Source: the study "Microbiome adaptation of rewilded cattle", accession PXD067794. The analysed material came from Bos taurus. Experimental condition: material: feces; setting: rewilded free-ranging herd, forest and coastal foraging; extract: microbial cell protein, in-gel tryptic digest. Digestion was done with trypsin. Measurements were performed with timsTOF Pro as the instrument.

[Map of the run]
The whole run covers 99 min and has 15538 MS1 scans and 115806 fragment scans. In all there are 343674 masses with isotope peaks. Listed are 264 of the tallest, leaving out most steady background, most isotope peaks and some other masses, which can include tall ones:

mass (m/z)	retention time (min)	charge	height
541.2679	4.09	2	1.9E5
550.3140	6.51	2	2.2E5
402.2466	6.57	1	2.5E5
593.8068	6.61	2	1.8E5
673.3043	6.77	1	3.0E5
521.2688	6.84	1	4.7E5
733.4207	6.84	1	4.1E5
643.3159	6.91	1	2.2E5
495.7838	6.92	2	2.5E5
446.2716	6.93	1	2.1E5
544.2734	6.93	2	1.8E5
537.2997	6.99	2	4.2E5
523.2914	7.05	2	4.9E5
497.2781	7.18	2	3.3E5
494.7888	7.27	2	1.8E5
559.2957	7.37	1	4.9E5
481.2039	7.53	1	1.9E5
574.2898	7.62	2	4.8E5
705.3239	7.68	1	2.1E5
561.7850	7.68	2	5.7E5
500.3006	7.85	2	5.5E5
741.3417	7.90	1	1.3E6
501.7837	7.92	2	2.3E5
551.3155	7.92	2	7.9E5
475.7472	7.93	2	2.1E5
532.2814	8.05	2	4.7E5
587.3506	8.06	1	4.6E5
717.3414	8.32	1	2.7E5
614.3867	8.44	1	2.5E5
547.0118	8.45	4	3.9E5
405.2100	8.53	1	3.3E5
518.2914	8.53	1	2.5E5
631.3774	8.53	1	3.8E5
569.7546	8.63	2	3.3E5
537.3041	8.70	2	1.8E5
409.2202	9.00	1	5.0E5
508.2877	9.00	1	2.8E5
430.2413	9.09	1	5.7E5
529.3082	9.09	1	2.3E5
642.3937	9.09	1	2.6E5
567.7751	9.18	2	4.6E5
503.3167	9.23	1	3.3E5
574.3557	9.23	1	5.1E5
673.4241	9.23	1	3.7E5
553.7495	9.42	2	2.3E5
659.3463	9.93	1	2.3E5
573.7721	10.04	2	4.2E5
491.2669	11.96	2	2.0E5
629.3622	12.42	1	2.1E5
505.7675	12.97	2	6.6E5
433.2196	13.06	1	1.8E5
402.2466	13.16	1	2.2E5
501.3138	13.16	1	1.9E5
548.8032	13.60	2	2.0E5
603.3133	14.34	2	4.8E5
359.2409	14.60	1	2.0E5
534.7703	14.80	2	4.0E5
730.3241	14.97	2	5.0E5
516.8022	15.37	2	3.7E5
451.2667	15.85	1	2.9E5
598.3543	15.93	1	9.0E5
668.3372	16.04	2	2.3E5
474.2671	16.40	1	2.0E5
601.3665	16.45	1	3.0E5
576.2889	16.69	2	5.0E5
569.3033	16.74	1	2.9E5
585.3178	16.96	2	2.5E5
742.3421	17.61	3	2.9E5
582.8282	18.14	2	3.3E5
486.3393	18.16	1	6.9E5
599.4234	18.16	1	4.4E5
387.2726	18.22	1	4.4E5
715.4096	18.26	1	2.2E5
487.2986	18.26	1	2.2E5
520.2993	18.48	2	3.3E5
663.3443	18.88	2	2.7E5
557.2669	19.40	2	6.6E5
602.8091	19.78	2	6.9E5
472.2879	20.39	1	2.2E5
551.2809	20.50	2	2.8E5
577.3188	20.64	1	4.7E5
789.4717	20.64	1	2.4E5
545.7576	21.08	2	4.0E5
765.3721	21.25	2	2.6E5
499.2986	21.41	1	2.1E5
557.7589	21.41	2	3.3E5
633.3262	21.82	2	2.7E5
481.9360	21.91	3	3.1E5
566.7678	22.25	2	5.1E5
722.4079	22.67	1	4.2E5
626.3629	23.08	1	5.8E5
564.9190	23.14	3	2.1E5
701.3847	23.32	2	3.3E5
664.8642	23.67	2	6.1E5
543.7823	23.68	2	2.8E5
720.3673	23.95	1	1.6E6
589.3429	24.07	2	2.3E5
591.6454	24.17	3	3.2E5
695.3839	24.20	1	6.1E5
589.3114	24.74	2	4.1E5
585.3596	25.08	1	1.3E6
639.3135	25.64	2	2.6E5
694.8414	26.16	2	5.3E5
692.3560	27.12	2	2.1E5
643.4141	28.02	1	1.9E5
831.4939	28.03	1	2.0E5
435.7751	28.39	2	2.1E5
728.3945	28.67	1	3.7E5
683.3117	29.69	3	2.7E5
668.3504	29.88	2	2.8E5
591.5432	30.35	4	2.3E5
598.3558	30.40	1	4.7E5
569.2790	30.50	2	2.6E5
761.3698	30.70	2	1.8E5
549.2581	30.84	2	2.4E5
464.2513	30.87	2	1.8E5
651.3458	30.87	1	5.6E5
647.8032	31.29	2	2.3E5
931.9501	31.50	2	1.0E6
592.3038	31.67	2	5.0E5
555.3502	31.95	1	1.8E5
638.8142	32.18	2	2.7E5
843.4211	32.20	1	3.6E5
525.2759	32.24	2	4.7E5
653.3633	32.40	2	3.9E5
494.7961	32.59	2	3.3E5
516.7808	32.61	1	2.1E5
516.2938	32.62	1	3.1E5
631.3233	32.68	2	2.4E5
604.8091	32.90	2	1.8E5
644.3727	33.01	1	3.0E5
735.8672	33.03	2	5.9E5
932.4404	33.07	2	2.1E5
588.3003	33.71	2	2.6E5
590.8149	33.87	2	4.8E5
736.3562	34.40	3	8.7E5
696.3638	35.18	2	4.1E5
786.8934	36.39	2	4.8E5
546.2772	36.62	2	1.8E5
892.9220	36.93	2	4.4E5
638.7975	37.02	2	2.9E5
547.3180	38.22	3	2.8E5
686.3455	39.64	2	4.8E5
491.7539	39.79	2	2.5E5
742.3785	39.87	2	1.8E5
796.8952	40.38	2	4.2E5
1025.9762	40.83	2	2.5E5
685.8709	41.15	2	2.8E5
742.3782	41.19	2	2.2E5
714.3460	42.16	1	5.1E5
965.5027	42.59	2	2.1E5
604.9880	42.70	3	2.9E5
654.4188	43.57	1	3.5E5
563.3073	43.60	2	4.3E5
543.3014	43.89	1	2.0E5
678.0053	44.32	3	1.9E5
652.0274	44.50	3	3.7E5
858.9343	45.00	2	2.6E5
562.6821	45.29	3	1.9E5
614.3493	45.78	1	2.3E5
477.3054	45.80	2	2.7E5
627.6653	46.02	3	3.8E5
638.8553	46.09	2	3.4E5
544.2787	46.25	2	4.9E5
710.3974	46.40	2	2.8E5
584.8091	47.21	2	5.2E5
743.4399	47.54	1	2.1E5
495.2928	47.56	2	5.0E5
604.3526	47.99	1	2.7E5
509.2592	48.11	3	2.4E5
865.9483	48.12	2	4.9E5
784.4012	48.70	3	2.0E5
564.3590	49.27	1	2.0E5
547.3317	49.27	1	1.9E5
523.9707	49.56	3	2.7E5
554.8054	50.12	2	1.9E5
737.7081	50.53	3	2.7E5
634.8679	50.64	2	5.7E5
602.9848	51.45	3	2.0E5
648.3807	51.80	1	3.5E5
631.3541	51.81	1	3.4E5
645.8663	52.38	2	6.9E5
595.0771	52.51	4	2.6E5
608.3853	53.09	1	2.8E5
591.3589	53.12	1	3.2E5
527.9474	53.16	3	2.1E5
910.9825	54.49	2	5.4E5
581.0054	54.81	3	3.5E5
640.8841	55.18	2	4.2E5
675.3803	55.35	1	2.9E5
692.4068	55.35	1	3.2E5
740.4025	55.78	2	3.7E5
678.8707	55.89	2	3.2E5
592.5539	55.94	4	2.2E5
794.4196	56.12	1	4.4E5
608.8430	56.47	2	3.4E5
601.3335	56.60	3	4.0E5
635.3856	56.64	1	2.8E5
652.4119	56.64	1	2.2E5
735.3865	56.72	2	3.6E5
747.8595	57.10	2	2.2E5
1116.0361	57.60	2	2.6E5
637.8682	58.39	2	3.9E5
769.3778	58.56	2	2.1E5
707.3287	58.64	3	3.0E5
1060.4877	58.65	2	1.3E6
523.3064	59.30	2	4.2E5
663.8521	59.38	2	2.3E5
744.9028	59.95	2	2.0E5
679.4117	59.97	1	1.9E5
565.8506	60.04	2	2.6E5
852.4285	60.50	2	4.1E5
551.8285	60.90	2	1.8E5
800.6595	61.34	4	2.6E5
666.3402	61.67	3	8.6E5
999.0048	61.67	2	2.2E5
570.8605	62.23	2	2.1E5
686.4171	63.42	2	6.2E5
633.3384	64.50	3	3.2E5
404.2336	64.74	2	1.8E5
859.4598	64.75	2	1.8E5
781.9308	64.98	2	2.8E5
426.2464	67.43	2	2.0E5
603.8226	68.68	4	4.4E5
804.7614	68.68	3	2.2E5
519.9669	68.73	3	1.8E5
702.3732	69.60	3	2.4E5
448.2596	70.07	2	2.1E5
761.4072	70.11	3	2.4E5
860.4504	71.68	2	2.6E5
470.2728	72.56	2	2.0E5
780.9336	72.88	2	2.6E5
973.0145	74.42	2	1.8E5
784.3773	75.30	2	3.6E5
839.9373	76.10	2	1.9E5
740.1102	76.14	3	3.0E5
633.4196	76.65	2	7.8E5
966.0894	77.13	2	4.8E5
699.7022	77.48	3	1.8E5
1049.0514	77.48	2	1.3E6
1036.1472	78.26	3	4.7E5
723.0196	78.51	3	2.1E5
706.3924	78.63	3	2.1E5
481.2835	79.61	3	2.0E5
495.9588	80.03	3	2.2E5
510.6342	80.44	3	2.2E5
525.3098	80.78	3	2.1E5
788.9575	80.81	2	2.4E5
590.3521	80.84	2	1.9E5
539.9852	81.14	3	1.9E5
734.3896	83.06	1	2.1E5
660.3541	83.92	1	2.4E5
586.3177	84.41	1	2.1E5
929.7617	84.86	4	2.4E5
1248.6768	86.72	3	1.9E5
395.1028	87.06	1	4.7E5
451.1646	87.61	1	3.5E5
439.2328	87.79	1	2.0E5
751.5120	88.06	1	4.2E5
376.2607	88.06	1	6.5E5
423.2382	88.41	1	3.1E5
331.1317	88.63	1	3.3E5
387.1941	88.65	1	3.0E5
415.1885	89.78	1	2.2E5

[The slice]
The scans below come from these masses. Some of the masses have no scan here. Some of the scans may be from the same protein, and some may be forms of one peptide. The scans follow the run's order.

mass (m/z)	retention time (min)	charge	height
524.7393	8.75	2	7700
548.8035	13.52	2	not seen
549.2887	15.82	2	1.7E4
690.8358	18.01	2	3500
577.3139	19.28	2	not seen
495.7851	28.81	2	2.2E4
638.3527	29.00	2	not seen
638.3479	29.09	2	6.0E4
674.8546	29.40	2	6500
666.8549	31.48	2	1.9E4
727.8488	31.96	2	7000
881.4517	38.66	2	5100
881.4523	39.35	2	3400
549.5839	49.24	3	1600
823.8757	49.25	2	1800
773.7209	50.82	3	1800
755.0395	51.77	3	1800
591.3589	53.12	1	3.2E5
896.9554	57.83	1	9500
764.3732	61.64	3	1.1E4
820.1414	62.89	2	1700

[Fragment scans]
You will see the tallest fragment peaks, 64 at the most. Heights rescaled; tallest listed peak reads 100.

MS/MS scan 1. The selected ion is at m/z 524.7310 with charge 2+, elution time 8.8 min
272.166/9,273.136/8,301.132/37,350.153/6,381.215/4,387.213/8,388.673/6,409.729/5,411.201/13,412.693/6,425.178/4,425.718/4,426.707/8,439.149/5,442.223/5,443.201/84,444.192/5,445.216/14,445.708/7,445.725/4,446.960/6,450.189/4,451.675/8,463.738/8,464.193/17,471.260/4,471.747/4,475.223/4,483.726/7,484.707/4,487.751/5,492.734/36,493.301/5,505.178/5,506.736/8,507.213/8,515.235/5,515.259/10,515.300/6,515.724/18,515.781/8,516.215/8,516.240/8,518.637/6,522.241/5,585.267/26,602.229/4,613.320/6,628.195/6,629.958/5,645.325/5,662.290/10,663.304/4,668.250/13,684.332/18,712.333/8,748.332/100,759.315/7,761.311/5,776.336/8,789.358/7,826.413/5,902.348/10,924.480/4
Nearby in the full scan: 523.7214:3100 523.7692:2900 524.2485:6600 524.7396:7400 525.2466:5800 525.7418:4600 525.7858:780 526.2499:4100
Annotated peaks: a2 = 273.136, b2 = 301.132, y3 = 381.215, y7-64^2 = 411.201, y7^2 = 443.201, b7^2 = 451.675, b3 = 464.193, parent-64^2 = 492.734, parent-18^2 = 515.724, parent-17^2 = 516.215, y5 = 585.267, b5 = 668.250, y6-64 = 684.332, y6 = 748.332, b7 = 902.348
Best candidate: YHYGM(+15.99)YAK
Certainty: high

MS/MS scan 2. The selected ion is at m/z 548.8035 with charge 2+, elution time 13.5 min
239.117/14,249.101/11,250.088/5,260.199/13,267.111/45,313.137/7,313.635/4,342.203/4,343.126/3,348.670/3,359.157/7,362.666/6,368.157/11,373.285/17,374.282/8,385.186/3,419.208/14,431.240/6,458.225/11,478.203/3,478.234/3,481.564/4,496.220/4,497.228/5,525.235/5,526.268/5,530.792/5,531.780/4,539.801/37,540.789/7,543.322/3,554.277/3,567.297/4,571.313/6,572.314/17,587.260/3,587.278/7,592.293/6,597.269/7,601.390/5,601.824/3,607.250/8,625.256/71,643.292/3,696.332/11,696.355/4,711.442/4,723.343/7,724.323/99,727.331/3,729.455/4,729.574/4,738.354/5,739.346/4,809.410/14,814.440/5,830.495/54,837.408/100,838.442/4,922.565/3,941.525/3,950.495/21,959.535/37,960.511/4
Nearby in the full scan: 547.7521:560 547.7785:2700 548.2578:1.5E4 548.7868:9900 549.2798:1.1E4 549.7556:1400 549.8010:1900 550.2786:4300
Annotated peaks: a2 = 239.117, b2-18 = 249.101, y2 = 260.199, b2 = 267.111, b5^2 = 313.137, internal EVL = 342.203, internal ETQ = 359.157, b6^2 = 362.666, b3 = 368.157, y3 = 373.285, b7^2 = 419.208, internal TQEV = 458.225, b4-18 = 478.203, b4 = 496.220, parent-18^2 = 539.801, y5 = 601.390, b5-18 = 607.250, b5 = 625.256, a6 = 696.332, y6-18 = 711.442, b6 = 724.323, y6 = 729.455, a7 = 809.410, y7 = 830.495, b7 = 837.408, y8-18 = 941.525, b8 = 950.495, y8 = 959.535
Best candidate: HETQEVLIK
Certainty: high

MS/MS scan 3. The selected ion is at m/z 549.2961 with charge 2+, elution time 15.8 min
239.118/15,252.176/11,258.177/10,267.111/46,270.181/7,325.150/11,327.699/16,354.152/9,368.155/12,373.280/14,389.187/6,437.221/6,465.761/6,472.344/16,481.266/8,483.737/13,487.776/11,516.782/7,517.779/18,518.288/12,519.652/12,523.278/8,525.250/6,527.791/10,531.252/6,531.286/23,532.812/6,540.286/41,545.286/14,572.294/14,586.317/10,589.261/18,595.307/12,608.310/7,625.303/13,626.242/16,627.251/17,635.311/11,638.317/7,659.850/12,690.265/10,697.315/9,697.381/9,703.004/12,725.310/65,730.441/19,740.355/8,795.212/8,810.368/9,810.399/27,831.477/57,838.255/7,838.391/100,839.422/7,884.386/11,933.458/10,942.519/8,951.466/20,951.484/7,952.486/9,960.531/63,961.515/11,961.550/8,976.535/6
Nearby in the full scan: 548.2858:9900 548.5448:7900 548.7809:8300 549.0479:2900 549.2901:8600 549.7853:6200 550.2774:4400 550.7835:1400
Relative to scan 2, this peptide measures about 0.99 Da heavier. The peaks in common include that scan's b2, b3 and y3. Moved by the same mass: scan 2's b5 to 626.242, b6 to 725.310, b7 to 838.391, b8 to 951.484, y6 to 730.441.
Annotated peaks: a2 = 239.118, b2 = 267.111, b6-18^2 = 354.152, b3 = 368.155, y3 = 373.280, y4 = 472.344, parent-18^2 = 540.286, b5 = 626.242, a6 = 697.315, b6 = 725.310, y6 = 730.441, a7 = 810.399, y7 = 831.477, b7 = 838.391, b8-18 = 933.458, y8-18 = 942.519, b8 = 951.484, y8 = 960.531
Best candidate: HETQ(+0.98)EVLIK
Certainty: fairly high

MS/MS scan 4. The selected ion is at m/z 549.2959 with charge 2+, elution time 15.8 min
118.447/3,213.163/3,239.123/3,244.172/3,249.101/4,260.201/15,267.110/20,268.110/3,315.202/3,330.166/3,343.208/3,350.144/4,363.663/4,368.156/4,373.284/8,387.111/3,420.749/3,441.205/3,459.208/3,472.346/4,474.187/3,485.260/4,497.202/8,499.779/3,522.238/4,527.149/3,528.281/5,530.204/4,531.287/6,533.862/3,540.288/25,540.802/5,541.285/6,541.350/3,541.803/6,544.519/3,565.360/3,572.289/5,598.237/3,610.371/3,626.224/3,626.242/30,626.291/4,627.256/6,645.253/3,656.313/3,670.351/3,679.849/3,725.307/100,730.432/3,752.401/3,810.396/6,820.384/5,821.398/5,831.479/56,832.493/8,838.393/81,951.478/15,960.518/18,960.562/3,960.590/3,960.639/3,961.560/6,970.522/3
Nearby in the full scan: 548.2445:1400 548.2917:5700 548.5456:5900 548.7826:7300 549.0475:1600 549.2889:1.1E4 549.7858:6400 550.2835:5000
Same precursor as scan 3 and at about the same time. Shared peaks include scan 3's b6, b7, b8, y3, y4, y6, y7 and y8.
Annotated peaks: b4^2 = 249.101, y2 = 260.201, b2 = 267.110, b3-18 = 350.144, b3 = 368.156, y3 = 373.284, internal TQ(+0.98)EV = 459.208, y4 = 472.346, b4 = 497.202, parent-18^2 = 540.288, b5 = 626.242, b6 = 725.307, y6 = 730.432, a7 = 810.396, b7-18 = 820.384, y7 = 831.479, b7 = 838.393, b8 = 951.478, y8 = 960.518
Best candidate: HETQ(+0.98)EVLIK
Certainty: high

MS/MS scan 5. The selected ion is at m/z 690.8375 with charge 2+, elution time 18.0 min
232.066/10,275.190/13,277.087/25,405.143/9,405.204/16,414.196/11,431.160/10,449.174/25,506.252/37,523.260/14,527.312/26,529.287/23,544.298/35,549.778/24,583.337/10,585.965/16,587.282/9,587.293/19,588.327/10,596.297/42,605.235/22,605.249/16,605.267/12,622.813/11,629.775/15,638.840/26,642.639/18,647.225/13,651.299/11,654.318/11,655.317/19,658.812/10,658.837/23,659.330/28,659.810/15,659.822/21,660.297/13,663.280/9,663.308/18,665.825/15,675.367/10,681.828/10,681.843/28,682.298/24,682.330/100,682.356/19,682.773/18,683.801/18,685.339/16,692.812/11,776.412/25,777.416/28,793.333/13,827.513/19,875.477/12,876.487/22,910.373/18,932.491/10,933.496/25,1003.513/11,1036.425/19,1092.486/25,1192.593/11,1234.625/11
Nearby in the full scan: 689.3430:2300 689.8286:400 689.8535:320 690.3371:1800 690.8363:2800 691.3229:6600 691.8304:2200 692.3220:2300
Annotated peaks: b2 = 277.087, b4-18 = 431.160, b4 = 449.174, y5 = 588.327, b6 = 605.267, parent-64^2 = 658.837, y6 = 675.367, parent-18^2 = 681.828, parent-17^2 = 682.330, y7 = 776.412, b8 = 793.333, y8 = 875.477, y9 = 932.491
Best candidate: M(+15.99)ETAGVTSAEIQK
Certainty: high

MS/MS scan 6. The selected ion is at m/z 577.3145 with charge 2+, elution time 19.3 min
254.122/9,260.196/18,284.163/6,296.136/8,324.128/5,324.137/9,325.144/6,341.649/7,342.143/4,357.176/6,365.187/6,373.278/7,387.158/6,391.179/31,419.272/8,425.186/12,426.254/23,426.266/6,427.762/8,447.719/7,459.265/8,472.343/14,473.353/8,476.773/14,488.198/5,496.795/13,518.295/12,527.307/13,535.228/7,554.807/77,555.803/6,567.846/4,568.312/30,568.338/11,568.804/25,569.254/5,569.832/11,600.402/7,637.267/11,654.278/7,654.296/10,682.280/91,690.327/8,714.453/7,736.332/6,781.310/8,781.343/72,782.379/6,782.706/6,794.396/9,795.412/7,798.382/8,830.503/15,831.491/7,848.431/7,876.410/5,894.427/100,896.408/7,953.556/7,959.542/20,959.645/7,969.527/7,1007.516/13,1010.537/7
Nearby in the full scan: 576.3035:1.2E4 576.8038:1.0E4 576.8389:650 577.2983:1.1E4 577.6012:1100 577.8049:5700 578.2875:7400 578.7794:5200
Against scan 2, the neutral mass is about 57.02 Da heavier. Shared peaks include that scan's y2, y3, y7 and y8. Moved by the same mass, divided by the ion's charge: that scan's b2 to 324.128, b3 to 425.186, b5 to 682.280, b5^2 to 341.649, b6 to 781.343.
Annotated peaks: y2 = 260.196, a2 = 296.136, b2 = 324.128, b5^2 = 341.649, internal QEV = 357.176, y3 = 373.278, b6^2 = 391.179, b3 = 425.186, b7^2 = 447.719, y4 = 472.343, internal ETQE = 488.198, b4-18 = 535.228, parent-18^2 = 568.312, parent-17^2 = 568.804, b5 = 682.280, b6 = 781.343, y7 = 830.503, b7-18 = 876.410, b7 = 894.427, y8 = 959.542, b8 = 1007.516
Best candidate: (+57.02)-HETQEVLIK
Certainty: low
Not ruled out: H(+57.02)ETQEVLIK [very low]
Too few site-determining ions to place the modification firmly.

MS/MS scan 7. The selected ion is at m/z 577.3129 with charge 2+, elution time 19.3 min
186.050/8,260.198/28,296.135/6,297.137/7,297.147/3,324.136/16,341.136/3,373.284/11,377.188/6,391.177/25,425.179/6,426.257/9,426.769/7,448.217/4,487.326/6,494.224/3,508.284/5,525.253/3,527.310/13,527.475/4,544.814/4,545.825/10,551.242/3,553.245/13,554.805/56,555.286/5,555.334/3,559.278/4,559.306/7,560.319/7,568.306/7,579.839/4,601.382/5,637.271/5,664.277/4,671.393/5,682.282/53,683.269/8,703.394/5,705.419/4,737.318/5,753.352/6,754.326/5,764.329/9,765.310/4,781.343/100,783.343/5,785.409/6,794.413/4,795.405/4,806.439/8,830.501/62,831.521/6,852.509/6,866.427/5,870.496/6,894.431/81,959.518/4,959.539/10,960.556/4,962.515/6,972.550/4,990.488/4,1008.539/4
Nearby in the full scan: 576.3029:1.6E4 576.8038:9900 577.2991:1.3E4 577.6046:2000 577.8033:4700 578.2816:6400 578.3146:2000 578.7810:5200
Relative to scan 2, this peptide measures about 57.02 Da heavier. The peaks in common include that scan's y2, y3, y5, y7 and y8. Shifted by that mass: scan 2's b2 to 324.136, b3 to 425.179, b4 to 553.245, b5 to 682.282, b6 to 781.343.
Annotated peaks: y2 = 260.198, a2 = 296.135, b2 = 324.136, y3 = 373.284, b6^2 = 391.177, b3 = 425.179, b4 = 553.245, parent-18^2 = 568.306, y5 = 601.382, b5-18 = 664.277, b5 = 682.282, a6 = 753.352, b6-17 = 764.329, b6 = 781.343, y7 = 830.501, b7 = 894.431, y8 = 959.539, b8-17 = 990.488
Best candidate: (+57.02)-HETQEVLIK
Certainty: low
Not ruled out: H(+57.02)ETQEVLIK [very low]
Too few site-determining ions to place the modification firmly.

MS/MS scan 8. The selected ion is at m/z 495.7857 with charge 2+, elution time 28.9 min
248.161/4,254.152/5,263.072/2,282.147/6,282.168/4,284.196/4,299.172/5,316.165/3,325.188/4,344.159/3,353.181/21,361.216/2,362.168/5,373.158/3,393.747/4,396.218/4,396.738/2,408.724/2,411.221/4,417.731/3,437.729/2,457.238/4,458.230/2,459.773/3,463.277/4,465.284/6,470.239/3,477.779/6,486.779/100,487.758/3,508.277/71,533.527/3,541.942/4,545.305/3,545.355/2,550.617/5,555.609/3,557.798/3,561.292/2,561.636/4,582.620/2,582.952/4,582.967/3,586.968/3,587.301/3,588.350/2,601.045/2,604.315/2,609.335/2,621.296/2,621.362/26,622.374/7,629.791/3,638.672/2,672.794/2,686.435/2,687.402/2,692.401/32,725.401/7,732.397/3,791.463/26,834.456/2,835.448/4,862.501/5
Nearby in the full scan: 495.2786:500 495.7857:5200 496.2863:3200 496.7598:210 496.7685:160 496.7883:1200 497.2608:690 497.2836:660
Annotated peaks: y2 = 248.161, b3-17 = 282.147, internal VAL = 284.196, b3 = 299.172, b4-17 = 353.181, y3 = 411.221, b5-18 = 465.284, parent-18^2 = 486.779, y4 = 508.277, y5 = 621.362, y6 = 692.401, b7-18 = 725.401, y7 = 791.463, y8 = 862.501
Best candidate: QAVALPYTK
Certainty: high

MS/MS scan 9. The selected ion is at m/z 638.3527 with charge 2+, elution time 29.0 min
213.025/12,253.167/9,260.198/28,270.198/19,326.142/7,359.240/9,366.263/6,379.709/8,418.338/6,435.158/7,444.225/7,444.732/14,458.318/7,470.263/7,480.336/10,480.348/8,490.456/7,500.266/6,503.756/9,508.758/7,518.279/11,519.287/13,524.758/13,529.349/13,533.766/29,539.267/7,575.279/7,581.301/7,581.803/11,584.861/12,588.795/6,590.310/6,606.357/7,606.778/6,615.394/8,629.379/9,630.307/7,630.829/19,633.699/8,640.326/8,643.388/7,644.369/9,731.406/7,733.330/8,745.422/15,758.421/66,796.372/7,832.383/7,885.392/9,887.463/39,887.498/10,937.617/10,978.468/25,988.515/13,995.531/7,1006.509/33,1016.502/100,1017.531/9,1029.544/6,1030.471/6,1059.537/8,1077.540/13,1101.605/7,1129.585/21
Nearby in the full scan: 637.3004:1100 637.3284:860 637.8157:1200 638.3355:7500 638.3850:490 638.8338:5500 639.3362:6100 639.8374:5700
Annotated peaks: b2-17 = 253.167, y2 = 260.198, b6^2 = 379.709, b4 = 480.336, y4-18 = 500.266, y8^2 = 503.756, b8^2 = 508.758, y4 = 518.279, y9^2 = 581.803, a5 = 615.394, b5 = 643.388, b6 = 758.421, y6 = 796.372, b7 = 887.463, y8-18 = 988.515, y8 = 1006.509, b8 = 1016.502, b9 = 1129.585
Best candidate: LRPIYDEELK
Certainty: high

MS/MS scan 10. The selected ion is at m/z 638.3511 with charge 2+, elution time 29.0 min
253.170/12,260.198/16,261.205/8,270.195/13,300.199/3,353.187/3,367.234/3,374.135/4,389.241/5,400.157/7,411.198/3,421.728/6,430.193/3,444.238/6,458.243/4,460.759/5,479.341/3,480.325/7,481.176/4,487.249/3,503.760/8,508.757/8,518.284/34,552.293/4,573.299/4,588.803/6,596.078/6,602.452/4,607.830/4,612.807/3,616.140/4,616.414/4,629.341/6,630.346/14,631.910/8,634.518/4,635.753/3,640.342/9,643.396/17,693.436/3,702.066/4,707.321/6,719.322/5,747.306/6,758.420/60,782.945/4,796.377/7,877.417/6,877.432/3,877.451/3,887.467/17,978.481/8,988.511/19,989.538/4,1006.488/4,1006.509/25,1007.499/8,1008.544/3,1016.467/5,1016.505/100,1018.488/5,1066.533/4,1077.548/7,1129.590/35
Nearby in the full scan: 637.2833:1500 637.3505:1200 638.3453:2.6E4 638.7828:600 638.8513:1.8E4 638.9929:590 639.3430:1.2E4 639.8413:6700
Same precursor as scan 9 and at about the same time. Shared peaks include scan 9's b8, b8^2, b9, y2, y4, y6, y8 and y8^2.
Annotated peaks: b2-17 = 253.170, y2 = 260.198, b2 = 270.195, y3 = 389.241, b7^2 = 444.238, b4 = 480.325, y8^2 = 503.760, b8^2 = 508.757, y4 = 518.284, y9-17^2 = 573.299, parent-18^2 = 629.341, b5 = 643.396, b6 = 758.420, y6 = 796.377, b7 = 887.467, y8-18 = 988.511, y8 = 1006.509, b8 = 1016.505, b9 = 1129.590
Best candidate: LRPIYDEELK
Certainty: high

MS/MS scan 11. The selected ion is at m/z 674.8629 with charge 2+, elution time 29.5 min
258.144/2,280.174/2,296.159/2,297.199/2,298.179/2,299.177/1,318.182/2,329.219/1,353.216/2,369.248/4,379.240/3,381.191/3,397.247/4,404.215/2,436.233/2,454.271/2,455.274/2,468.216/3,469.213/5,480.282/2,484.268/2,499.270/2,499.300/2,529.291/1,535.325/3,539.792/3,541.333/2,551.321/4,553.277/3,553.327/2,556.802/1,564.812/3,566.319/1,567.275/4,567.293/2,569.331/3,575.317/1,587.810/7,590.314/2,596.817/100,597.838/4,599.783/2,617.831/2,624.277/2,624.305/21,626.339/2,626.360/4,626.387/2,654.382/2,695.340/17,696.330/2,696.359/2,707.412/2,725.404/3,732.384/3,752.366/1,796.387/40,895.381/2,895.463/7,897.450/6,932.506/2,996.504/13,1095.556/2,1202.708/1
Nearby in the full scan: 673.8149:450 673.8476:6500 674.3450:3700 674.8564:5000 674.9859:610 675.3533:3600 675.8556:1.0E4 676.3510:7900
Annotated peaks: internal PVT = 298.179, b4 = 353.216, internal VPVT = 397.247, y4-64 = 404.215, b5 = 454.271, y4 = 468.216, b6-18 = 535.325, b6 = 553.327, y5 = 567.275, internal PVTVTA = 569.331, y12-18^2 = 587.810, y12^2 = 596.817, y6 = 624.305, a7 = 626.387, b7 = 654.382, y7 = 695.340, b8-18 = 707.412, y8-64 = 732.384, y8 = 796.387, y9 = 895.463, y10-64 = 932.506, y10 = 996.504, y11 = 1095.556
Best candidate: GVPVTVTAGVSM(+15.99)SK
Certainty: high

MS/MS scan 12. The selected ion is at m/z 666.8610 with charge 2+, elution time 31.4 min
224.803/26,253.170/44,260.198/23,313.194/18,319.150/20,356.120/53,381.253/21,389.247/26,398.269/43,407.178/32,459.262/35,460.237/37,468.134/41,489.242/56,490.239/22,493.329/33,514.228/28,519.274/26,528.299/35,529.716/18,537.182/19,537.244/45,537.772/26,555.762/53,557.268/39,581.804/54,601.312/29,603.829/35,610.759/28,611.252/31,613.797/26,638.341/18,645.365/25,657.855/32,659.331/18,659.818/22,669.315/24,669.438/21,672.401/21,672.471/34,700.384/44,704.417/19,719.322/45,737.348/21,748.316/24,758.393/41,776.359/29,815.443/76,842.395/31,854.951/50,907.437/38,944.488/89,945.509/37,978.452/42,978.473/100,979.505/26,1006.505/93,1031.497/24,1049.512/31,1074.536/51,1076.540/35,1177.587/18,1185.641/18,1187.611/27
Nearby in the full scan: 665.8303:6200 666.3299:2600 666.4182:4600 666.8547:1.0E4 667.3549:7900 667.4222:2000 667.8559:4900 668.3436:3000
Compared with scan 9, this peptide measures about 57.02 Da heavier. The peaks in common include scan 9's y2, y8 and y9^2. Shifted by that mass: scan 9's b6 to 815.443, b7 to 944.488.
Annotated peaks: y2 = 260.198, y3 = 389.247, y9^2 = 581.804, parent-18^2 = 657.855, b6 = 815.443, b7 = 944.488, y8 = 1006.505
Best candidate: (+57.02)-LRPIYDEELK
Certainty: medium

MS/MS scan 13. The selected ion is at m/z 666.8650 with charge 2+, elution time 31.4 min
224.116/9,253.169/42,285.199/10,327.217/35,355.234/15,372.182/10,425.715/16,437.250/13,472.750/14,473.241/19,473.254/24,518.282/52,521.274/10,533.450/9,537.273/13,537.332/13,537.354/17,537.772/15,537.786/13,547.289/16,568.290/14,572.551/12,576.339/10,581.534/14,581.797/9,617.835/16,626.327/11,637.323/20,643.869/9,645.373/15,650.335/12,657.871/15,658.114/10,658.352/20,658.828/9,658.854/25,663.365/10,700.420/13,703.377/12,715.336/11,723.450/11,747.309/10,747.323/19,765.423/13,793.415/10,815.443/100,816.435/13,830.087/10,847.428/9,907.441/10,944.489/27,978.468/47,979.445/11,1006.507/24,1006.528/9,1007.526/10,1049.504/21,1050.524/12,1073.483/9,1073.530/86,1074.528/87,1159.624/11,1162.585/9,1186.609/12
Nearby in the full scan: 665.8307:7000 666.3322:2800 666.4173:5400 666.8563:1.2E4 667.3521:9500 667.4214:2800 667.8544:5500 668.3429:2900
Annotated peaks: b2 = 327.217, b7^2 = 472.750, y4 = 518.282, b8^2 = 537.273, b4 = 537.354, b8^2+i = 537.772, y9^2 = 581.797, parent-17^2 = 658.352, parent-17^2+i = 658.854, b5 = 700.420, internal PIYDEE = 747.323, b6 = 815.443, b7 = 944.489, y8 = 1006.507, b8 = 1073.530, b8+i = 1074.528, b9 = 1186.609
Best candidate: (+57.02)-LRPIYDEELK
Certainty: low

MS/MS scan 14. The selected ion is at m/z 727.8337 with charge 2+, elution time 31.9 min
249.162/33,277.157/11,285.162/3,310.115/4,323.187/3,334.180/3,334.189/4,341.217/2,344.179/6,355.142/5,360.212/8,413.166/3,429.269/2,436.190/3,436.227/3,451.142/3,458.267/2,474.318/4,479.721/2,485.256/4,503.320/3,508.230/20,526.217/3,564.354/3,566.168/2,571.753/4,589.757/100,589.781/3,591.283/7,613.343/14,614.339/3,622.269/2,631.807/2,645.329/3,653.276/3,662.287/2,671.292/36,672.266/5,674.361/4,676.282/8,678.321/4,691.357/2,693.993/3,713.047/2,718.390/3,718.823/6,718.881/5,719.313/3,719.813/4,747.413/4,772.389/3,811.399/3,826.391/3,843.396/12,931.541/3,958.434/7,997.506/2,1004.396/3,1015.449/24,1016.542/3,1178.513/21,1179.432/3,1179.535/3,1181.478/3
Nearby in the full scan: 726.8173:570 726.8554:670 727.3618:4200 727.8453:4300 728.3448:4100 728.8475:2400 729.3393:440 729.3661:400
Annotated peaks: a2 = 249.162, b2 = 277.157, y7^2 = 479.721, y3 = 485.256, y8^2 = 508.230, y9^2 = 589.757, y4 = 613.343, y10-18^2 = 662.287, y10^2 = 671.292, parent-18^2 = 718.823, parent-17^2 = 719.313, parent-17^2+i = 719.813, y6 = 843.396, y7 = 958.434, y8 = 1015.449, y9 = 1178.513
Best candidate: LYYGDDDKYFR
Certainty: high

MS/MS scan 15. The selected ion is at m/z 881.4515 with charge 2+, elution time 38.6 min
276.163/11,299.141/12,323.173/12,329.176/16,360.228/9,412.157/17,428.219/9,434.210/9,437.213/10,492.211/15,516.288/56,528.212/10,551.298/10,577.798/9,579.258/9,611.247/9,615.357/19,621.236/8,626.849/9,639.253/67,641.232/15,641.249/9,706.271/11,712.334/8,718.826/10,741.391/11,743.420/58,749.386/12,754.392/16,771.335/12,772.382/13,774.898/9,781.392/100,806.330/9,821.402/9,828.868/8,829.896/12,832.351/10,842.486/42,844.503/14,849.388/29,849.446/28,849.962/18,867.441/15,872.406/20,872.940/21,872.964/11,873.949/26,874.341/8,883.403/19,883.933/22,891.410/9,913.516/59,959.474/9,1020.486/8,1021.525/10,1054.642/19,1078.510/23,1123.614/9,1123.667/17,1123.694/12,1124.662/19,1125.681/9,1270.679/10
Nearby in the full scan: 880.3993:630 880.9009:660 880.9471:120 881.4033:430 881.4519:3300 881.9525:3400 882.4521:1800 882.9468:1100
Annotated peaks: b3 = 329.176, b4 = 492.211, y4 = 516.288, y5 = 615.357, b5-18 = 621.236, b5 = 639.253, y6 = 743.420, y13^2 = 781.392, b7-17 = 832.351, y7 = 842.486, b7 = 849.388, parent-17^2 = 872.940, y8 = 913.516, y10 = 1123.667, y10+i = 1124.662, y11 = 1270.679
Best candidate: TVQM(+31.99)M(+15.99)PIAVQVQVNR
Certainty: fairly high

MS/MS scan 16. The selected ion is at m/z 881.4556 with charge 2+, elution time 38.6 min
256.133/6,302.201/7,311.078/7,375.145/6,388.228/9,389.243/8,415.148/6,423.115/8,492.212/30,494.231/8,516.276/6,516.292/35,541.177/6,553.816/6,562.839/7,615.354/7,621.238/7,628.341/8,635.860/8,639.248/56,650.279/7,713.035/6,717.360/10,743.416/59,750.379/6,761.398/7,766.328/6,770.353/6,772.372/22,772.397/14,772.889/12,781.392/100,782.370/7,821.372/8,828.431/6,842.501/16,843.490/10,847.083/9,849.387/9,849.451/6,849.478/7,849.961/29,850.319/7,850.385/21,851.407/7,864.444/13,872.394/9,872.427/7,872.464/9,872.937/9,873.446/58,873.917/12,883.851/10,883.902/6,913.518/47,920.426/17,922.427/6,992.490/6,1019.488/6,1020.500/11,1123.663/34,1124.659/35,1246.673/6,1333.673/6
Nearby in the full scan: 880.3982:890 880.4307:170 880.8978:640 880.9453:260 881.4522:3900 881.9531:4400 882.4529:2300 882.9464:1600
Same precursor as scan 15 and at about the same time. Recurring here: that scan's b7, y4, y5, y6, y7, y8, y10 and y13^2.
Annotated peaks: y3 = 388.228, b4 = 492.212, y4 = 516.292, y10-17^2 = 553.816, y5 = 615.354, b5-18 = 621.238, y11^2 = 635.860, b5 = 639.248, y12^2 = 717.360, y6 = 743.416, y13-17^2 = 772.889, y13^2 = 781.392, y7 = 842.501, b7 = 849.387, parent-64^2 = 849.451, parent-18^2 = 872.464, parent-17^2 = 872.937, y8 = 913.518, b8 = 920.426, b9 = 1019.488, y10 = 1123.663, y10+i = 1124.659
Best candidate: TVQM(+31.99)M(+15.99)PIAVQVQVNR
Certainty: fairly high

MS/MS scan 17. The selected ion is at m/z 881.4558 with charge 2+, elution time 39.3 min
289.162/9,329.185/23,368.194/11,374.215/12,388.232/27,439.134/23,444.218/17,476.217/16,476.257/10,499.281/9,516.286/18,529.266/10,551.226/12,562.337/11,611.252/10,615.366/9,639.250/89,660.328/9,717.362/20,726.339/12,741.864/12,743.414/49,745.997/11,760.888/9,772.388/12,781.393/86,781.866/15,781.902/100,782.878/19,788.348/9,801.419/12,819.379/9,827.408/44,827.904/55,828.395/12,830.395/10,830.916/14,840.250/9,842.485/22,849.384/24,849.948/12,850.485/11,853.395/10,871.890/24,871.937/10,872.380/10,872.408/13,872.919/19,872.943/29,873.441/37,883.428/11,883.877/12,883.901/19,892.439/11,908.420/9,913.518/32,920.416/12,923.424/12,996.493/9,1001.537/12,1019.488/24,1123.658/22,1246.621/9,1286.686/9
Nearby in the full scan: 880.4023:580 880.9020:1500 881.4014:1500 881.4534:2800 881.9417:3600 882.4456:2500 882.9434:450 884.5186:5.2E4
The same precursor as scan 16. A modification may sit on another residue here, which would move the fragments between the two sites. Recurring here: scan 16's y4, y5, y6, y7, y8, y10, y12^2 and y13^2.
Annotated peaks: y2 = 289.162, b3 = 329.185, y3 = 388.232, internal QM(+15.99)M(+31.99) = 439.134, b4 = 476.217, y4 = 516.286, y10^2 = 562.337, a5 = 611.252, y5 = 615.366, b5 = 639.250, y12^2 = 717.362, y6 = 743.414, y13^2 = 781.393, y13^2+i = 781.902, y14^2 = 830.916, y7 = 842.485, b7 = 849.384, parent-17^2 = 872.943, parent-17^2+i = 873.441, y8 = 913.518, b8 = 920.416, b9 = 1019.488, y10 = 1123.658, b11 = 1246.621, y11 = 1286.686
Best candidate: TVQM(+15.99)M(+31.99)PIAVQVQVNR
Certainty: fairly high

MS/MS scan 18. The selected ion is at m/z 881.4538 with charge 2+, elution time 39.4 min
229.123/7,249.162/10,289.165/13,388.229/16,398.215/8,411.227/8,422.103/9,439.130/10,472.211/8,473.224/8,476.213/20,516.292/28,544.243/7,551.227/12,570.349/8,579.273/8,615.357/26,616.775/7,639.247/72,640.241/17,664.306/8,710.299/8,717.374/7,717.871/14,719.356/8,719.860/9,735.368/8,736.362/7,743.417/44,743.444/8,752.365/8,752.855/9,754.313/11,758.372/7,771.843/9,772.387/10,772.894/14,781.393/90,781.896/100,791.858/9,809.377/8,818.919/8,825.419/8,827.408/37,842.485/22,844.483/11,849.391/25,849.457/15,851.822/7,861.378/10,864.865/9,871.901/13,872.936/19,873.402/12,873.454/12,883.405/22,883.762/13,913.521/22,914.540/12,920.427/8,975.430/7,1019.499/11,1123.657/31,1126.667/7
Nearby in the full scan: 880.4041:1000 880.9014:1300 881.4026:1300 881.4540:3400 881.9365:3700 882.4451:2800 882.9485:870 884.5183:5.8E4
Same precursor as scan 16. A modification may sit on another residue here, which would move the fragments between the two sites. Shared peaks include that scan's y4, y5, y6, y7, y8, y10, y12^2 and y13^2.
Annotated peaks: y2 = 289.165, y3 = 388.229, internal QM(+15.99)M(+31.99) = 439.130, b4 = 476.213, y4 = 516.292, y5 = 615.357, b5 = 639.247, y12^2 = 717.374, y6 = 743.417, y13-17^2 = 772.894, y13^2 = 781.393, y13^2+i = 781.896, y7 = 842.485, b7 = 849.391, parent-64^2 = 849.457, parent-17^2 = 872.936, y8 = 913.521, b8 = 920.427, b9 = 1019.499, y10 = 1123.657
Best candidate: TVQM(+15.99)M(+31.99)PIAVQVQVNR
Certainty: fairly high

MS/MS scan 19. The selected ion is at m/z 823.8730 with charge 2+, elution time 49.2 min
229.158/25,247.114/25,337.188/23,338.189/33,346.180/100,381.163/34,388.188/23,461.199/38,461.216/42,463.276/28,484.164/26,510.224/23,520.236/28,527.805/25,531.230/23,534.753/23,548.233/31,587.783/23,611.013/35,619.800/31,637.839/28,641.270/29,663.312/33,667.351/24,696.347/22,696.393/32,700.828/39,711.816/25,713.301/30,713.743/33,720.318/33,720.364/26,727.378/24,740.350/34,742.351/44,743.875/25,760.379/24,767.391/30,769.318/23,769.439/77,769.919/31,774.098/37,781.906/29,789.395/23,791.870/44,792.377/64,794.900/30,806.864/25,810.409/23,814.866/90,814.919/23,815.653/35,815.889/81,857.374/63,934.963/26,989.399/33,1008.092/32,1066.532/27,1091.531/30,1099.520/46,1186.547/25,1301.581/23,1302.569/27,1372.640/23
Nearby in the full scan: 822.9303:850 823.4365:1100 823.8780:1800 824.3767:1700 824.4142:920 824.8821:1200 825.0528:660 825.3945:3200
Annotated peaks: b2 = 247.114, y2 = 337.188, b3 = 346.180, b4 = 461.199, b5 = 548.233, y12^2 = 700.828, y6 = 742.351, parent-18^2 = 814.866, y7 = 857.374, y9 = 1099.520, y10 = 1186.547, y11 = 1301.581
Best candidate: M(+15.99)VVDSELDFGNSW(+3.99)K
Certainty: fairly high

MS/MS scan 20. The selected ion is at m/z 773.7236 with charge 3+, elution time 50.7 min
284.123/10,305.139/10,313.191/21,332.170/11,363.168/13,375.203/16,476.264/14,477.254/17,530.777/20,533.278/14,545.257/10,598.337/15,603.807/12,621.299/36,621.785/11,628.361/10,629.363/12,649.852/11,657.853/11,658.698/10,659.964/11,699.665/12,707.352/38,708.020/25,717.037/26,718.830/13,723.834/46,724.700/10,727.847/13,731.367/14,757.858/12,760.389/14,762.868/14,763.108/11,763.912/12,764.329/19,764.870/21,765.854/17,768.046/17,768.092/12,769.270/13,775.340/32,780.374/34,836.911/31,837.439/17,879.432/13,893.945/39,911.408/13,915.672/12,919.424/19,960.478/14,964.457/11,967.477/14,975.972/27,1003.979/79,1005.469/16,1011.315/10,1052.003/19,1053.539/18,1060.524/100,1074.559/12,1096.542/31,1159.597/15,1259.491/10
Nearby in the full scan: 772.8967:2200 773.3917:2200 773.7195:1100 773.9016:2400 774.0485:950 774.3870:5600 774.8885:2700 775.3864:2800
Annotated peaks: b3 = 313.191, b5 = 533.278, y18^3 = 707.352, y12^2 = 723.834, b7 = 760.389, parent-17^3 = 768.046, y13^2 = 780.374, y14^2 = 836.911, y15^2 = 893.945, y17^2 = 1003.979, y18-17^2 = 1052.003, y18^2 = 1060.524
Best candidate: (+57.02)-AALGYNILTQEEAQHVYDAR
Certainty: very low

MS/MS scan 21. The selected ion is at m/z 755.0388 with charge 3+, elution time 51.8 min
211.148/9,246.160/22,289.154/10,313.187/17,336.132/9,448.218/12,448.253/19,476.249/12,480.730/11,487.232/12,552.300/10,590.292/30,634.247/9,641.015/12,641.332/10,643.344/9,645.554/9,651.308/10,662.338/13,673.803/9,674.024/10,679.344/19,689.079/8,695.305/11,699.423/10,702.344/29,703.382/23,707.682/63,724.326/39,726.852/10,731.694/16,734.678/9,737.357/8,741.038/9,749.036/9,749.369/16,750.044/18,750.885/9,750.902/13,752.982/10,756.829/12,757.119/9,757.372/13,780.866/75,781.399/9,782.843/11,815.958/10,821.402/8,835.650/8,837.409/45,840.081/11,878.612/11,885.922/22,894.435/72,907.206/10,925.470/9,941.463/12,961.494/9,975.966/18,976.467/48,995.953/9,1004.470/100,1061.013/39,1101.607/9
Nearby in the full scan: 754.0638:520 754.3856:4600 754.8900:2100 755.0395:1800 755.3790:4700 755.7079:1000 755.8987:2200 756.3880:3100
Annotated peaks: y2 = 246.160, b4 = 313.187, internal LGYN = 448.218, a5 = 448.253, b5 = 476.249, y8^2 = 480.730, b6 = 590.292, y11^2 = 673.803, b7 = 703.382, y18^3 = 707.682, y12^2 = 724.326, parent-18^3 = 749.036, parent-17^3 = 749.369, y13^2 = 780.866, y14^2 = 837.409, y15-17^2 = 885.922, y15^2 = 894.435, y16^2 = 975.966, y17-17^2 = 995.953, y17^2 = 1004.470, y18^2 = 1061.013
Best candidate: AALGYNILTQEEAQ(+0.98)HVYDAR
Certainty: medium
Not ruled out: AALGYNILTQ(+0.98)EEAQHVYDAR [very low]
Too few site-determining ions to place the modification firmly.

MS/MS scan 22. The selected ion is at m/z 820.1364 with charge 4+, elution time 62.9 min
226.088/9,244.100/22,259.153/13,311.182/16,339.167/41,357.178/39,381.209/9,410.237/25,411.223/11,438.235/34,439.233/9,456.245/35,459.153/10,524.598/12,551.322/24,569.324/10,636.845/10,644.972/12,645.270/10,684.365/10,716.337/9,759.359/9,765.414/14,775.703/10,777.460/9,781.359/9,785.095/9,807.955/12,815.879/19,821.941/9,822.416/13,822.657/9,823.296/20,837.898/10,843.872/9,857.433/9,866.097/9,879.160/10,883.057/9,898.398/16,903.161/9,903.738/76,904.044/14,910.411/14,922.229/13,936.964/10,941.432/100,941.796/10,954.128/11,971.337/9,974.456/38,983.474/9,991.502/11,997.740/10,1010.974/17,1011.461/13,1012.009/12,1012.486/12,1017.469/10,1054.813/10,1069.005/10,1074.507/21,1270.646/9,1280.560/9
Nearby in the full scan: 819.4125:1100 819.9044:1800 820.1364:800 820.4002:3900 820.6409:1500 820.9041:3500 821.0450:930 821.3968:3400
Annotated peaks: b3-18 = 339.167, b3 = 357.178, y3 = 381.209, b4-18 = 438.235, b4 = 456.245, b5-18 = 551.322, b5 = 569.324, y15^3 = 644.972, b6 = 684.365, parent-17^4 = 815.879, y22^3 = 903.738, y14^2 = 910.411, y23^3 = 941.432, y24^3 = 974.456, y17^2 = 1074.507
Best candidate: ENIVLDEGM(+15.99)LQSLMELPERYHYGM(+31.99)YAK
Certainty: very low
Not ruled out: ENIVLDEGM(+15.99)LQSLM(+31.99)ELPERYHYGMYAK [very low]
Too few site-determining ions to place the modification firmly.

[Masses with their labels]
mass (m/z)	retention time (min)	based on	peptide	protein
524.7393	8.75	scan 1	YHYGM(+15.99)YAK	C8A
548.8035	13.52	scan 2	HETQEVLIK	MUC2
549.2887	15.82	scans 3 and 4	HETQ(+0.98)EVLIK	MUC2
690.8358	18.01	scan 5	M(+15.99)ETAGVTSAEIQK	C8A
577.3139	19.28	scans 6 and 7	(+57.02)-HETQEVLIK (site uncertain)	MUC2
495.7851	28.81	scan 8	QAVALPYTK	MUC2
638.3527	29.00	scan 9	LRPIYDEELK	MUC2
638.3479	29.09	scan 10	LRPIYDEELK	MUC2
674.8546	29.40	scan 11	GVPVTVTAGVSM(+15.99)SK	C8A
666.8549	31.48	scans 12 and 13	(+57.02)-LRPIYDEELK (uncertain)	MUC2, if the peptide is right
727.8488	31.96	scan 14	LYYGDDDKYFR	C8A
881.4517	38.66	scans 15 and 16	TVQM(+31.99)M(+15.99)PIAVQVQVNR	MUC2
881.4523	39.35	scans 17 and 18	TVQM(+15.99)M(+31.99)PIAVQVQVNR	MUC2
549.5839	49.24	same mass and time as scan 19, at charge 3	M(+15.99)VVDSELDFGNSW(+3.99)K	MUC2
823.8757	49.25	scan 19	M(+15.99)VVDSELDFGNSW(+3.99)K	MUC2
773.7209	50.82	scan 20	(+57.02)-AALGYNILTQEEAQHVYDAR (only a guess)	C8A, if the peptide is right
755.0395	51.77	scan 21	AALGYNILTQEEAQ(+0.98)HVYDAR (site uncertain)	C8A
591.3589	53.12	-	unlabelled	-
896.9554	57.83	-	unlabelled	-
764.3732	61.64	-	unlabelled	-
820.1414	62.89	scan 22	ENIVLDEGM(+15.99)LQSLMELPERYHYGM(+31.99)YAK (only a guess)	C8A, if the peptide is right

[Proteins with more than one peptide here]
- Scans 1, 5, 11, 14 and 21: 5 peptides of Complement C8 alpha chain (C8A, F1MX87). These scans cover residues 155-174, 200-210, 261-274, 328-335 and 365-377 of its 589 residues. Scans 20 and 22 may belong here too.
- Scans 2, 3, 4, 6, 7, 8, 9, 10, 15, 16, 17, 18 and 19: 5 peptides of Mucin-2 (MUC2, F2FB40). These scans cover residues 1033-1046, 1194-1203 and 2678-2710 of its 3266 residues. Scans 12 and 13 may belong here too.